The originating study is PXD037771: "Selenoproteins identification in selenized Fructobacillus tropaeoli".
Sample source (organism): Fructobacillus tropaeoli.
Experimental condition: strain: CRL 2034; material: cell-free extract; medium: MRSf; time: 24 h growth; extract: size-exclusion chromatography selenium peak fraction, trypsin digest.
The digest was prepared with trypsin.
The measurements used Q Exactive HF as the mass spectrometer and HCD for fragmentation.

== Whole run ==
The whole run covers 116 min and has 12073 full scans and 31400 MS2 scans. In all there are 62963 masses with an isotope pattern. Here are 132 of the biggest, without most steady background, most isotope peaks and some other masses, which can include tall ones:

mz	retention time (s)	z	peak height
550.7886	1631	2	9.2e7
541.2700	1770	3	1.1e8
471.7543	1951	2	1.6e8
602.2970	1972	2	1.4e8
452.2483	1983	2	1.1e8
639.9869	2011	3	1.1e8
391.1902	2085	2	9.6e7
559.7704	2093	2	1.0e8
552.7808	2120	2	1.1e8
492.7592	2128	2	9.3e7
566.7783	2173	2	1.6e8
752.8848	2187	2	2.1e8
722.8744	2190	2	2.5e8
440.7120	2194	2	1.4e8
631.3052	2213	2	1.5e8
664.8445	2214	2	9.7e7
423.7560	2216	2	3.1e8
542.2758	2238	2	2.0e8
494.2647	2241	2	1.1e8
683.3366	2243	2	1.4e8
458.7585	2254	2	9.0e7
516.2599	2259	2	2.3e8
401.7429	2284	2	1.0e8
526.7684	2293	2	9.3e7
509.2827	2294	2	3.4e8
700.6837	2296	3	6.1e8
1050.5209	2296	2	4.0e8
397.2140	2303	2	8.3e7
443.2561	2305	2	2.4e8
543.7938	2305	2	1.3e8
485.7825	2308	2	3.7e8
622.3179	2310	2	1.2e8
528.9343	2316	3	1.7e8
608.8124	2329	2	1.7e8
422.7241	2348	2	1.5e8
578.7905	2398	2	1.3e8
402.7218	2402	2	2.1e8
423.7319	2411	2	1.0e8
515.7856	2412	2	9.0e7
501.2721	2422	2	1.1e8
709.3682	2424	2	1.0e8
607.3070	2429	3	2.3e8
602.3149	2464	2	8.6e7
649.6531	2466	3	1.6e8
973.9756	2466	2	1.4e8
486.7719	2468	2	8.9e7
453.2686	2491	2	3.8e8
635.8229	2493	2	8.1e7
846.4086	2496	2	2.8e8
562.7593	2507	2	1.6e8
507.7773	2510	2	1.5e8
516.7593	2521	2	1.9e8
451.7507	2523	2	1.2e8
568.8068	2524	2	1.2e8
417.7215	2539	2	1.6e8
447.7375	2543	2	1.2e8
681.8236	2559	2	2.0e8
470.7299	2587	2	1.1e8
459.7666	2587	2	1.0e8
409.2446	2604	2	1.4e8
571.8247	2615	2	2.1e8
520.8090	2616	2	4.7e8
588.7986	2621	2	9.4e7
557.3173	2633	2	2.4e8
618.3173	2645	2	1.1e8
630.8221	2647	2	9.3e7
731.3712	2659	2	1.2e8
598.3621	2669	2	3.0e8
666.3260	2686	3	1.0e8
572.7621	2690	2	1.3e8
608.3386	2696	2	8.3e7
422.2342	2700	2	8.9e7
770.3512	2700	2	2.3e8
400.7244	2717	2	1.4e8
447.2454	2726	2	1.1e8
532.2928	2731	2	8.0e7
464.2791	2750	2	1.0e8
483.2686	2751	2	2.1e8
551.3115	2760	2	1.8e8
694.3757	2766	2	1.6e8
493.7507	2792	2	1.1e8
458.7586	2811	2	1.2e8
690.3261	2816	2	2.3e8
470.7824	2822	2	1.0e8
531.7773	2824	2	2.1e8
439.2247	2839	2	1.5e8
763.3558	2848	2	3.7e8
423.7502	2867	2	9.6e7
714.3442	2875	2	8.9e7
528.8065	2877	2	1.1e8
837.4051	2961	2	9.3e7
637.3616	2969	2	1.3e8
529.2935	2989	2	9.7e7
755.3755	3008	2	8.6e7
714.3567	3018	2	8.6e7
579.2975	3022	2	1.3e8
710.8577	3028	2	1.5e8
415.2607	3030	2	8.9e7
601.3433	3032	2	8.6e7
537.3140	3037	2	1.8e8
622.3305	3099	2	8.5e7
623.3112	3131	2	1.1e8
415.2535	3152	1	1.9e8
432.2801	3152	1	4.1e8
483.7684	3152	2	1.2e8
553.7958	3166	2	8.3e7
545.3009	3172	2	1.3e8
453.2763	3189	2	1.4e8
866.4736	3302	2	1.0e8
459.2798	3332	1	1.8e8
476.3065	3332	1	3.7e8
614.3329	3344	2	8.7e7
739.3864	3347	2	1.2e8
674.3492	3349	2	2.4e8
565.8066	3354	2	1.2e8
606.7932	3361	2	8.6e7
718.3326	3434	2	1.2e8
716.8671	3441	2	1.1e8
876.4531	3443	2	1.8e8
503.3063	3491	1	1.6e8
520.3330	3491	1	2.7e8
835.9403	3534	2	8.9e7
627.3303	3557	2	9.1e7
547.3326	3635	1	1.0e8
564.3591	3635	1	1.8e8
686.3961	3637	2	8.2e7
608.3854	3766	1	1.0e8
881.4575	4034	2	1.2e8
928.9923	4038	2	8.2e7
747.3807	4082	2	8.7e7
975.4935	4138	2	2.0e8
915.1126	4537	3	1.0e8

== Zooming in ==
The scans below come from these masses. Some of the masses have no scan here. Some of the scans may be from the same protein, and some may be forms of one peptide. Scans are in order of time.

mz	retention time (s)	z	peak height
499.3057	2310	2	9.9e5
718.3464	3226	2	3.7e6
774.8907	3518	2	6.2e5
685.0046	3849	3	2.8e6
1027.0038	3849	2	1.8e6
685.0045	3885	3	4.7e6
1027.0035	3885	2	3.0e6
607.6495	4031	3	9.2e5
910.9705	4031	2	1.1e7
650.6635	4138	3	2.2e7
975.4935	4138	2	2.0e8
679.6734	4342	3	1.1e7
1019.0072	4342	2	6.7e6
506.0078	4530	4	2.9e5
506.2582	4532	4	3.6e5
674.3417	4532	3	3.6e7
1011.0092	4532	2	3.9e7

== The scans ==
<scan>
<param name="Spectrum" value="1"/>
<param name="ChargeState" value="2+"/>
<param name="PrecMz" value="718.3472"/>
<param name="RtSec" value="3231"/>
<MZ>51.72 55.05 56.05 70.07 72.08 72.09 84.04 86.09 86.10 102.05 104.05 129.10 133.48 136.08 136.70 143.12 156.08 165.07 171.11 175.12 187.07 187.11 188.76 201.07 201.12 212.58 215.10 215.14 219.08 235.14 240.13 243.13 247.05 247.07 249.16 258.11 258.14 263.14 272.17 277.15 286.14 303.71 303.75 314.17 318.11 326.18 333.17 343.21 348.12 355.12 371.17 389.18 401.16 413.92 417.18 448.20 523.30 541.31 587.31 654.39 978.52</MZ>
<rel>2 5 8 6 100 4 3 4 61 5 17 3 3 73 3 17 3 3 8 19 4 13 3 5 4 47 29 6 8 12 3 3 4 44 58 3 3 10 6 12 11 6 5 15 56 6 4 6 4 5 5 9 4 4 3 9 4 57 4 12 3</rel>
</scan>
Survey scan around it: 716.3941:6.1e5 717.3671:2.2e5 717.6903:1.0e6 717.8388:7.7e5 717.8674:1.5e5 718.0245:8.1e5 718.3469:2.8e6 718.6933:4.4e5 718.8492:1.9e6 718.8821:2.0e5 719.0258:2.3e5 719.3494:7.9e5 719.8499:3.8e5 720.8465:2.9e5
Best candidate: MDAVDSYIPTPAR
Posterior probability: 0.99
Also possible: none in contention
Peaks accounted for: immonium P = 70.07, immonium V = 72.08, immonium L/I = 86.10, immonium M = 104.05, immonium Y = 136.08, int AV-CO = 143.12, int AV = 171.11, y1 = 175.12, int DA = 187.07, int VD-CO = 187.11, int VD = 215.10, a2 = 219.08, b2 = 247.07, int YI-CO = 249.16, int YI = 277.15, int DAV = 286.14, b3 = 318.11, y3-NH3 = 326.18, y3 = 343.21, a4 = 389.18, int DAVD = 401.16, b4 = 417.18, y5-H2O = 523.30, y5 = 541.31, y6 = 654.39

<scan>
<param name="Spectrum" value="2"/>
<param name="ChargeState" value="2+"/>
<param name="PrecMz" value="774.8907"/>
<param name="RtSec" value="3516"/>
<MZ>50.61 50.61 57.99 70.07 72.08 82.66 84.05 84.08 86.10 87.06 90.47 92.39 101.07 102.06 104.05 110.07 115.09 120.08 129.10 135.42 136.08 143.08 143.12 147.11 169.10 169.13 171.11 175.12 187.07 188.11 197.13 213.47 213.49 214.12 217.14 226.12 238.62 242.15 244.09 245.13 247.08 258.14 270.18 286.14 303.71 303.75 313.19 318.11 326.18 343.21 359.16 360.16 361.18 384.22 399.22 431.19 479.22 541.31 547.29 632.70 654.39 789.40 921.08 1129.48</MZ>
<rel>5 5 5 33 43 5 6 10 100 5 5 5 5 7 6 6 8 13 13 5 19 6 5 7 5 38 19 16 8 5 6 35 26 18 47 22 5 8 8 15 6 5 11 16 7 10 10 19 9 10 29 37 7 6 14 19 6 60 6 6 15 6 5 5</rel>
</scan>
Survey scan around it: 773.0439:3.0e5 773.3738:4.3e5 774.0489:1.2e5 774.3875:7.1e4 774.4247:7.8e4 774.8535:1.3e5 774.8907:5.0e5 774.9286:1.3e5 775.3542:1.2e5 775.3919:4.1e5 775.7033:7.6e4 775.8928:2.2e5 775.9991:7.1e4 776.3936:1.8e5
Compared with scan 1, the neutral mass is about 113.09 Da heavier. The peaks in common include scan 1's y1, y3, y5 and y6. Shifted by that mass: that scan's b2 to 360.16 (b3 here), b3 to 431.19 (b4 here).
Best candidate: LMDAVDSYIPTPAR
Posterior probability: 0.99
Also possible: none in contention
Peaks accounted for: immonium P = 70.07, immonium V = 72.08, immonium L/I = 86.10, immonium M = 104.05, immonium Y = 136.08, int AV-CO = 143.12, int PA = 169.10, int AV = 171.11, y1 = 175.12, int DA = 187.07, a2 = 217.14, b2 = 245.13, int MD = 247.08, int DAV = 286.14, int MDA = 318.11, y3-NH3 = 326.18, y3 = 343.21, b3 = 360.16, b4 = 431.19, y5 = 541.31, y6 = 654.39

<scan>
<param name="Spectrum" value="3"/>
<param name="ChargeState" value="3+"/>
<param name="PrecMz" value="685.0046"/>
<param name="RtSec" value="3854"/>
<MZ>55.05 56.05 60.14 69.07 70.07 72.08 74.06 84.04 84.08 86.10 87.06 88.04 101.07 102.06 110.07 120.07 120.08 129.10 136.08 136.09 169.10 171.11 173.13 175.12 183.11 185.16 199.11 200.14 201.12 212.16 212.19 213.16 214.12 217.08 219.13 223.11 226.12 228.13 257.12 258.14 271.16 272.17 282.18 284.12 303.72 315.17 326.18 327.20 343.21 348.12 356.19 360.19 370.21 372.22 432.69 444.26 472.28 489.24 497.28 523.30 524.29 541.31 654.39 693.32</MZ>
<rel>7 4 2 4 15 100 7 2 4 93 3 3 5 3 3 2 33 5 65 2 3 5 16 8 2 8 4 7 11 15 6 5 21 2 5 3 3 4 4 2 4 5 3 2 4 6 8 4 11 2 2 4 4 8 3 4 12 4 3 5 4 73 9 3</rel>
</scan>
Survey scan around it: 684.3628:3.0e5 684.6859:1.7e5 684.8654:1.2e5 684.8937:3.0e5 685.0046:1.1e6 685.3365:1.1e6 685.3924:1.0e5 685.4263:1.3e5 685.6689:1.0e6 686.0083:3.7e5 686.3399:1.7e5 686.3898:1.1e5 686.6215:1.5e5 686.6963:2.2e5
Against scan 2, the neutral mass is about 504.23 Da heavier. Shared peaks include scan 2's y1, y3, y5 and y6.
Best candidate: VIM(ox)ELM(ox)DAVDSYIPTPAR
Posterior probability: 0.90
Also possible: none in contention
Peaks accounted for: immonium P = 70.07, immonium V = 72.08, immonium T = 74.06, immonium E-H2O = 84.04, immonium L/I = 86.10, immonium D = 88.04, immonium E = 102.06, immonium Y = 136.08, int PA = 169.10, int AV = 171.11, y1 = 175.12, a2 = 185.16, int PT = 199.11, b2 = 213.16, y4-NH3++ = 214.12, y5++ = 271.16, y3-NH3 = 326.18, y3 = 343.21, b3 = 360.19, y4 = 444.26, b4 = 489.24, y5-H2O = 523.30, y5 = 541.31, y6 = 654.39

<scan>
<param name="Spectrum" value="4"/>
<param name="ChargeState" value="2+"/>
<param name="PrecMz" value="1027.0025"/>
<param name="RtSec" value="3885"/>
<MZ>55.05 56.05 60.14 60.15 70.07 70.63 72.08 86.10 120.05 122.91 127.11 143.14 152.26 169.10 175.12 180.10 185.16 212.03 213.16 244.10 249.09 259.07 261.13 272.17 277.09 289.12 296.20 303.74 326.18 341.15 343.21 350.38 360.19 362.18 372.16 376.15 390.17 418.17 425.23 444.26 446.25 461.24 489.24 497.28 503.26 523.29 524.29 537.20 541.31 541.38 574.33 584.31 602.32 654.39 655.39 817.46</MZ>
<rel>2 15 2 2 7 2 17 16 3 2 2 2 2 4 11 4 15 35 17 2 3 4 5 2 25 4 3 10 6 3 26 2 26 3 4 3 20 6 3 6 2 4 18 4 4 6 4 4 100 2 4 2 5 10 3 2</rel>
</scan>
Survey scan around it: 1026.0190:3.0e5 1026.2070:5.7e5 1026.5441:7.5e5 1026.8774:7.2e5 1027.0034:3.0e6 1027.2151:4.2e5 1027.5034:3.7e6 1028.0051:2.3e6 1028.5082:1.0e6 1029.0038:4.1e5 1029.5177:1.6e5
The same neutral mass as scan 3, at another charge. The peaks in common include scan 3's b2, b3, b4, y1, y3, y4, y5 and y6.
Best candidate: VIM(ox)ELM(ox)DAVDSYIPTPAR
Posterior probability: 0.99
Also possible: none in contention
Peaks accounted for: immonium P = 70.07, immonium V = 72.08, immonium L/I = 86.10, int PA = 169.10, y1 = 175.12, a2 = 185.16, b2 = 213.16, int M(ox)E-CO = 249.09, int M(ox)E-H2O = 259.07, int IM(ox) = 261.13, int M(ox)E = 277.09, b3-CH4SO = 296.20, y3-NH3 = 326.18, y3 = 343.21, b3 = 360.19, int IM(ox)E-H2O = 372.16, int LM(ox)D = 376.15, int IM(ox)E = 390.17, y4 = 444.26, a4 = 461.24, b4 = 489.24, y5-H2O = 523.29, y5-NH3 = 524.29, int M(ox)ELM(ox) = 537.20, y5 = 541.31, a5 = 574.33, b5-H2O = 584.31, b5 = 602.32, y6 = 654.39, y7 = 817.46

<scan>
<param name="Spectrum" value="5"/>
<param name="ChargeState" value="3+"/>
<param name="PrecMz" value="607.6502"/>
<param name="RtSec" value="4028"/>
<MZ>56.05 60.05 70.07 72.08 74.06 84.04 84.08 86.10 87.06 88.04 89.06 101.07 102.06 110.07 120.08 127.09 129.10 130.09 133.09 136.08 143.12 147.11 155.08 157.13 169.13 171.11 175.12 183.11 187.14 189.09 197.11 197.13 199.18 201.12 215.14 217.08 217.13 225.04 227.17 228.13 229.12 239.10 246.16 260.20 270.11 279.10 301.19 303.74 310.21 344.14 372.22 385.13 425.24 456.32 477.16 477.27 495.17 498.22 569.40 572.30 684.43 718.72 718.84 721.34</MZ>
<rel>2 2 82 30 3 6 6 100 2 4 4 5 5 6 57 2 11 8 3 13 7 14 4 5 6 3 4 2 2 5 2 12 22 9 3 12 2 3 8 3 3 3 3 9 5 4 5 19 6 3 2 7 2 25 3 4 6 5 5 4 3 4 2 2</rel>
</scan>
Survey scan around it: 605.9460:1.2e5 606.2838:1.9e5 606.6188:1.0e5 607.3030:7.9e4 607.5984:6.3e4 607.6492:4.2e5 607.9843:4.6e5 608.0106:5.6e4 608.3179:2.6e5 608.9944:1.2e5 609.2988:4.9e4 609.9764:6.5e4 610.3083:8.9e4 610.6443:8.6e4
Best candidate: LLSEYDFPGDDIPVIK
Posterior probability: 0.99
Also possible: none in contention
Peaks accounted for: immonium S = 60.05, immonium P = 70.07, immonium V = 72.08, y1++ = 74.06, immonium E-H2O = 84.04, immonium K-NH3 = 84.08, immonium L/I = 86.10, immonium D = 88.04, immonium E = 102.06, immonium F = 120.08, int PG-CO = 127.09, y1-H2O = 129.10, y1-NH3 = 130.09, immonium Y = 136.08, y1 = 147.11, int PG = 155.08, int PV-CO = 169.13, int LS-H2O = 183.11, int SE-CO = 189.09, int PV = 197.13, a2 = 199.18, int LS = 201.12, int SE = 217.08, b2 = 227.17, int DI = 229.12, y2 = 260.20, int PGD = 270.11, int YD = 279.10, int IPV = 310.21, int DDI = 344.14, int PGDD = 385.13, b4-H2O = 425.24, y4 = 456.32, y9++ = 477.27, int SEYD = 495.17, int PGDDI = 498.22, y5 = 569.40, y6 = 684.43, b6 = 721.34

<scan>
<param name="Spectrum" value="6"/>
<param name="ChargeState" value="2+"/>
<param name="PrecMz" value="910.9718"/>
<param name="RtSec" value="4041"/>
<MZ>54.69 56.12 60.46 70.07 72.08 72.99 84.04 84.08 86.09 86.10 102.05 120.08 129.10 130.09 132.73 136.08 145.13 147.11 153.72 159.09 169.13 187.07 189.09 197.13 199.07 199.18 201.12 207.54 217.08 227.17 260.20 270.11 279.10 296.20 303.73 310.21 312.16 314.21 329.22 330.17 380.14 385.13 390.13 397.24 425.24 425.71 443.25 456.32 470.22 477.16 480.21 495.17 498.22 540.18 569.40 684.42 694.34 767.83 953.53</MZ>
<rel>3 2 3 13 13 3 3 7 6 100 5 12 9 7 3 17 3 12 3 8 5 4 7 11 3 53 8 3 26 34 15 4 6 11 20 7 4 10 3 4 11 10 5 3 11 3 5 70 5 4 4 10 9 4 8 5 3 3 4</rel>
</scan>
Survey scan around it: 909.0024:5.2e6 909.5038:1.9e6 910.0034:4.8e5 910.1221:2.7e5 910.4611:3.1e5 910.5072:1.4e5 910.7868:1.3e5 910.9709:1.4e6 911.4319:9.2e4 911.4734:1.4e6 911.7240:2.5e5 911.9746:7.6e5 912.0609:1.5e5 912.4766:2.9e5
Same neutral mass as scan 5, in a different charge state and at about the same time. Shared peaks include scan 5's b2, y1, y2, y4, y5 and y6.
Best candidate: LLSEYDFPGDDIPVIK
Posterior probability: 0.99
Also possible: none in contention
Peaks accounted for: immonium P = 70.07, immonium V = 72.08, immonium E-H2O = 84.04, immonium K-NH3 = 84.08, immonium L/I = 86.10, immonium E = 102.05, immonium F = 120.08, y1-H2O = 129.10, y1-NH3 = 130.09, immonium Y = 136.08, y1 = 147.11, int PV-CO = 169.13, int SE-CO = 189.09, int PV = 197.13, int SE-H2O = 199.07, a2 = 199.18, int LS = 201.12, int SE = 217.08, b2 = 227.17, y2 = 260.20, int PGD = 270.11, int YD = 279.10, b3-H2O = 296.20, int IPV = 310.21, int LSE-H2O = 312.16, b3 = 314.21, int LSE = 330.17, int SEY = 380.14, int PGDD = 385.13, b4-H2O = 425.24, b4 = 443.25, y4 = 456.32, int SEYD = 495.17, int PGDDI = 498.22, y5 = 569.40, y6 = 684.42, y9 = 953.53

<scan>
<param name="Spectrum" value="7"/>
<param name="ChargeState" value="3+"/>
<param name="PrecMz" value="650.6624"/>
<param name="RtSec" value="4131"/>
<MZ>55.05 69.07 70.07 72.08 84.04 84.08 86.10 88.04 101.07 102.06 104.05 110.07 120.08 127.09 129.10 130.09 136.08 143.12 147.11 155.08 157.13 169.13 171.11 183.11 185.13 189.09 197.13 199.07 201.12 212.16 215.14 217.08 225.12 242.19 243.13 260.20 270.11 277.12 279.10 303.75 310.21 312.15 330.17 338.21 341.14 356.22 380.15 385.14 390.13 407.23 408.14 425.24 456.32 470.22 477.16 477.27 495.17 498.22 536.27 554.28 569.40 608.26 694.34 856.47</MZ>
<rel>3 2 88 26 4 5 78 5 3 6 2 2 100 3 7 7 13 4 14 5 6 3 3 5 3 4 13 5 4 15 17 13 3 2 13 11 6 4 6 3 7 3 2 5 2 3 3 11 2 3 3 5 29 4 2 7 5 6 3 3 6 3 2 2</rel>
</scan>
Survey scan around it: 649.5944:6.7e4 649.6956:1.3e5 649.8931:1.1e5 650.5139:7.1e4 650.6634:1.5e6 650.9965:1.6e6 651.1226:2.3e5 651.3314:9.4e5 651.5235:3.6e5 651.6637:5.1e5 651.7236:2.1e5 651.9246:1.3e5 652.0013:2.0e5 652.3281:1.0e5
Against scan 6, this peptide measures about 129.04 Da heavier. Recurring here: scan 6's y1, y2, y4 and y5. Moved by the same mass: scan 6's b2 to 356.22 (b3 here).
Best candidate: ELLSEYDFPGDDIPVIK
Posterior probability: 0.99
Also possible: none in contention
Peaks accounted for: immonium P = 70.07, immonium V = 72.08, immonium E-H2O = 84.04, immonium K-NH3 = 84.08, immonium L/I = 86.10, immonium D = 88.04, a1 = 102.06, immonium F = 120.08, int PG-CO = 127.09, y1-H2O = 129.10, y1-NH3 = 130.09, immonium Y = 136.08, y1 = 147.11, int PG = 155.08, int PV-CO = 169.13, int LS-H2O = 183.11, int SE-CO = 189.09, int PV = 197.13, int SE-H2O = 199.07, int LS = 201.12, a2 = 215.14, int SE = 217.08, b2-H2O = 225.12, y2-H2O = 242.19, b2 = 243.13, y2 = 260.20, int PGD = 270.11, int YD = 279.10, int IPV = 310.21, int LSE-H2O = 312.15, int LSE = 330.17, b3-H2O = 338.21, b3 = 356.22, int SEY = 380.15, int PGDD = 385.14, int EYD-H2O = 390.13, int EYD = 408.14, b4-H2O = 425.24, y4 = 456.32, y9++ = 477.27, int SEYD = 495.17, int PGDDI = 498.22, b5-H2O = 554.28, y5 = 569.40, y8 = 856.47

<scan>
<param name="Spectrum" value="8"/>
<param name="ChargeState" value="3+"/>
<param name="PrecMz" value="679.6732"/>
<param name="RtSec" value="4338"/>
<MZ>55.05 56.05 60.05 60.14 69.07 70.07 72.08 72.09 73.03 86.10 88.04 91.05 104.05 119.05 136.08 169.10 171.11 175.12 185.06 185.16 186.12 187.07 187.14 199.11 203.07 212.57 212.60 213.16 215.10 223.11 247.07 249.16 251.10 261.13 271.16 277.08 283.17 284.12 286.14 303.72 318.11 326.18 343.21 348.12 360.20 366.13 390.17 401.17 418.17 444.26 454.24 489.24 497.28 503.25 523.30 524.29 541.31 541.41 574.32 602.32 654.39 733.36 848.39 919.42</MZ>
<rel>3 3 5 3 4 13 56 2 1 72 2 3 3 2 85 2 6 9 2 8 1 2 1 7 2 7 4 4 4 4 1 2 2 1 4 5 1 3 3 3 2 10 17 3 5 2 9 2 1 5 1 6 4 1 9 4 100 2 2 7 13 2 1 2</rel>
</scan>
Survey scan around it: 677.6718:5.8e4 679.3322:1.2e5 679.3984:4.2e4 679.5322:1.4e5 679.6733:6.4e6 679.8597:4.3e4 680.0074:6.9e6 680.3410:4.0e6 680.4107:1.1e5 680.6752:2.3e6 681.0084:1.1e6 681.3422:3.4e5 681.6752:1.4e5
Against scan 4, the neutral mass is about 15.99 Da lighter. Shared peaks include that scan's b3, b4, b5, y1, y3, y4, y5 and y6.
Best candidate: VIM(ox)ELMDAVDSYIPTPAR
Posterior probability: 0.99
Also possible: none in contention
Peaks accounted for: immonium S = 60.05, immonium P = 70.07, immonium V = 72.08, immonium L/I = 86.10, immonium D = 88.04, immonium M = 104.05, immonium Y = 136.08, int PA = 169.10, int AV = 171.11, y1 = 175.12, int DS-H2O = 185.06, a2 = 185.16, int DA = 187.07, int PT = 199.11, int DS = 203.07, b2 = 213.16, int VD = 215.10, int SY-CO = 223.11, int MD = 247.07, int SY = 251.10, int IM(ox) = 261.13, y5++ = 271.16, int M(ox)E = 277.08, int DAV = 286.14, int MDA = 318.11, y3-NH3 = 326.18, y3 = 343.21, int DSY-H2O = 348.12, b3 = 360.20, int DSY = 366.13, int IM(ox)E = 390.17, int DAVD = 401.17, y4 = 444.26, b4 = 489.24, int IM(ox)EL = 503.25, y5-H2O = 523.30, y5-NH3 = 524.29, y5 = 541.31, a5 = 574.32, b5 = 602.32, y6 = 654.39, b6 = 733.36, b7 = 848.39, b8 = 919.42

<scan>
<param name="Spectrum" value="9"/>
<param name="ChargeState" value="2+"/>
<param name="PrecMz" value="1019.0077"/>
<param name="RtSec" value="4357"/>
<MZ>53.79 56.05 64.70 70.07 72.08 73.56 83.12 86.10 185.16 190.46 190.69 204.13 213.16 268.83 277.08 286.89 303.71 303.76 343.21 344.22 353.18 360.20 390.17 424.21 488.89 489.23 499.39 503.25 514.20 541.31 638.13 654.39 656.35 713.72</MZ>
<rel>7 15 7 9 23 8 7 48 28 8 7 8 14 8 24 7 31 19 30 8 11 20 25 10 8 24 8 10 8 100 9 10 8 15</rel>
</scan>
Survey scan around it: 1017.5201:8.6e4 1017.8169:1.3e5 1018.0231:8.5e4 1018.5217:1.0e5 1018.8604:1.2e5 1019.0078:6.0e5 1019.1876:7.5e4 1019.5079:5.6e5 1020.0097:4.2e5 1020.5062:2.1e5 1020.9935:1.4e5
The same neutral mass as scan 8, in a different charge state and at about the same time. The peaks in common include scan 8's b2, b3, b4, y3, y5 and y6.
Best candidate: VIM(ox)ELMDAVDSYIPTPAR
Posterior probability: 0.85
Also possible: something else 0.15
Peaks accounted for: immonium P = 70.07, immonium V = 72.08, immonium L/I = 86.10, a2 = 185.16, b2 = 213.16, int M(ox)E = 277.08, y3 = 343.21, b3 = 360.20, int IM(ox)E = 390.17, b4 = 489.23, int IM(ox)EL = 503.25, y5 = 541.31, y6 = 654.39

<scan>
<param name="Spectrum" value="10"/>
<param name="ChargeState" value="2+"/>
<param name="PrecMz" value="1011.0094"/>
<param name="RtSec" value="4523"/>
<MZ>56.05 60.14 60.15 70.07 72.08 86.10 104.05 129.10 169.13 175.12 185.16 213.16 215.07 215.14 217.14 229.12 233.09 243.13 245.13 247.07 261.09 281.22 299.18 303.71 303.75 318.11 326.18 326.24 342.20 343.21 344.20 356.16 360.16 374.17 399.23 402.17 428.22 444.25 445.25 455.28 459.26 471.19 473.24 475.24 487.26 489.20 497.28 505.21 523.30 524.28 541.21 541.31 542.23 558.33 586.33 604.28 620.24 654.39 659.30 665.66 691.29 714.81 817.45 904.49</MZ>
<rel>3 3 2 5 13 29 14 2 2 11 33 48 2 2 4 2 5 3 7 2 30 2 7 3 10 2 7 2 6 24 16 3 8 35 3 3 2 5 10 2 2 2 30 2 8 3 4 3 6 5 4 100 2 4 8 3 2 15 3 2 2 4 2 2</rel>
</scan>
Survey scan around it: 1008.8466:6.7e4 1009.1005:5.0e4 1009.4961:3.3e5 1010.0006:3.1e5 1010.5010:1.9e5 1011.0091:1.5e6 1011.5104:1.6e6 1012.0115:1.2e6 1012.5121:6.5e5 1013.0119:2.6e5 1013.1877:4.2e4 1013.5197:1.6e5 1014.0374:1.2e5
Compared with scan 8, this peptide measures about 15.99 Da lighter. Recurring here: scan 8's b2, y1, y3, y4, y5 and y6. Shifted by that mass: scan 8's b3 to 344.20, b4 to 473.24, b5 to 586.33.
Best candidate: VIMELMDAVDSYIPTPAR
Posterior probability: 0.99
Also possible: none in contention
Peaks accounted for: immonium P = 70.07, immonium V = 72.08, immonium L/I = 86.10, immonium M = 104.05, y1 = 175.12, a2 = 185.16, b2 = 213.16, int EL-CO = 215.14, int IM-CO = 217.14, int ME-CO = 233.09, int EL = 243.13, int IM = 245.13, int MD = 247.07, int ME = 261.09, int MDA = 318.11, y3-NH3 = 326.18, y3 = 343.21, b3 = 344.20, int IME-H2O = 356.16, int LMD = 360.16, int IME = 374.17, y4 = 444.25, a4 = 445.25, b4 = 473.24, int IMEL = 487.26, int ELMD = 489.20, int MELM = 505.21, y5-H2O = 523.30, y5-NH3 = 524.28, y5 = 541.31, a5 = 558.33, b5 = 586.33, y6 = 654.39, y7 = 817.45, y8 = 904.49

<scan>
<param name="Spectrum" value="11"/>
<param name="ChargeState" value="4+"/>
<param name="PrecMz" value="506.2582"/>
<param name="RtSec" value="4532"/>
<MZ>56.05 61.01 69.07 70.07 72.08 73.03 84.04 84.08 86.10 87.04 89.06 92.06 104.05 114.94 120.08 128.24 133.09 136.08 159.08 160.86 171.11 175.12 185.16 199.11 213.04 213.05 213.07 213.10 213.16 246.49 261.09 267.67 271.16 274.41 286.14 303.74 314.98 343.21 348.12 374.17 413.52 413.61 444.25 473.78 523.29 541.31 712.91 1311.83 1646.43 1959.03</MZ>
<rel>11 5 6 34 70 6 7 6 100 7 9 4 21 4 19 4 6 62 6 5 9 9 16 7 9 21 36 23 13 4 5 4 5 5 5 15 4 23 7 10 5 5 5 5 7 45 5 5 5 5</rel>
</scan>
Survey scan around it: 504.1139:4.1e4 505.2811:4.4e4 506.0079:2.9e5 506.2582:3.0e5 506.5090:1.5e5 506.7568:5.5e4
Best candidate: VIMELMDAVDSYIPTPAR as its M+1 isotope
Posterior probability: 0.90
Also possible: none in contention
Peaks accounted for: immonium P = 70.07, immonium V = 72.08, immonium E-H2O = 84.04, immonium L/I = 86.10, immonium M = 104.05, immonium Y = 136.08, int AV = 171.11, y1 = 175.12, a2 = 185.16, int PT = 199.11, b2 = 213.16, int ME = 261.09, y5++ = 271.16, int DAV = 286.14, y3 = 343.21, int IME = 374.17, y4 = 444.25, y5-H2O = 523.29, y5 = 541.31

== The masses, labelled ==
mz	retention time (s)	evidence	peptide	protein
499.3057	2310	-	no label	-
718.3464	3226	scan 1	MDAVDSYIPTPAR	tuf
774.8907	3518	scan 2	LMDAVDSYIPTPAR	tuf
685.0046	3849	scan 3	VIM(ox)ELM(ox)DAVDSYIPTPAR	tuf
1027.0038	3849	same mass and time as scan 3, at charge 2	VIM(ox)ELM(ox)DAVDSYIPTPAR	tuf
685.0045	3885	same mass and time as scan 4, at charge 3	VIM(ox)ELM(ox)DAVDSYIPTPAR	tuf
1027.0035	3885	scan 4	VIM(ox)ELM(ox)DAVDSYIPTPAR	tuf
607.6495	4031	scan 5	LLSEYDFPGDDIPVIK	tuf
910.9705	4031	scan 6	LLSEYDFPGDDIPVIK	tuf
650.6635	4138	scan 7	ELLSEYDFPGDDIPVIK	tuf
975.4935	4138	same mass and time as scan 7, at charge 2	ELLSEYDFPGDDIPVIK	tuf
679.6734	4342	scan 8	VIM(ox)ELMDAVDSYIPTPAR	tuf
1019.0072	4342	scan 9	VIM(ox)ELMDAVDSYIPTPAR	tuf
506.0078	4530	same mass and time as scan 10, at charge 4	VIMELMDAVDSYIPTPAR	tuf
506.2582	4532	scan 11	VIMELMDAVDSYIPTPAR as its M+1 isotope	tuf
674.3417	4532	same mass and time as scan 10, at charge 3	VIMELMDAVDSYIPTPAR	tuf
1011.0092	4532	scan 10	VIMELMDAVDSYIPTPAR	tuf

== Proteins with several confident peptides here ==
- Scans 1, 2, 3, 4, 5, 6, 7, 8, 9, 10 and 11: 5 peptides of Elongation factor Tu (tuf, A0A3F3H228). These scans cover residues 156-172 and 188-205 of its 395 residues.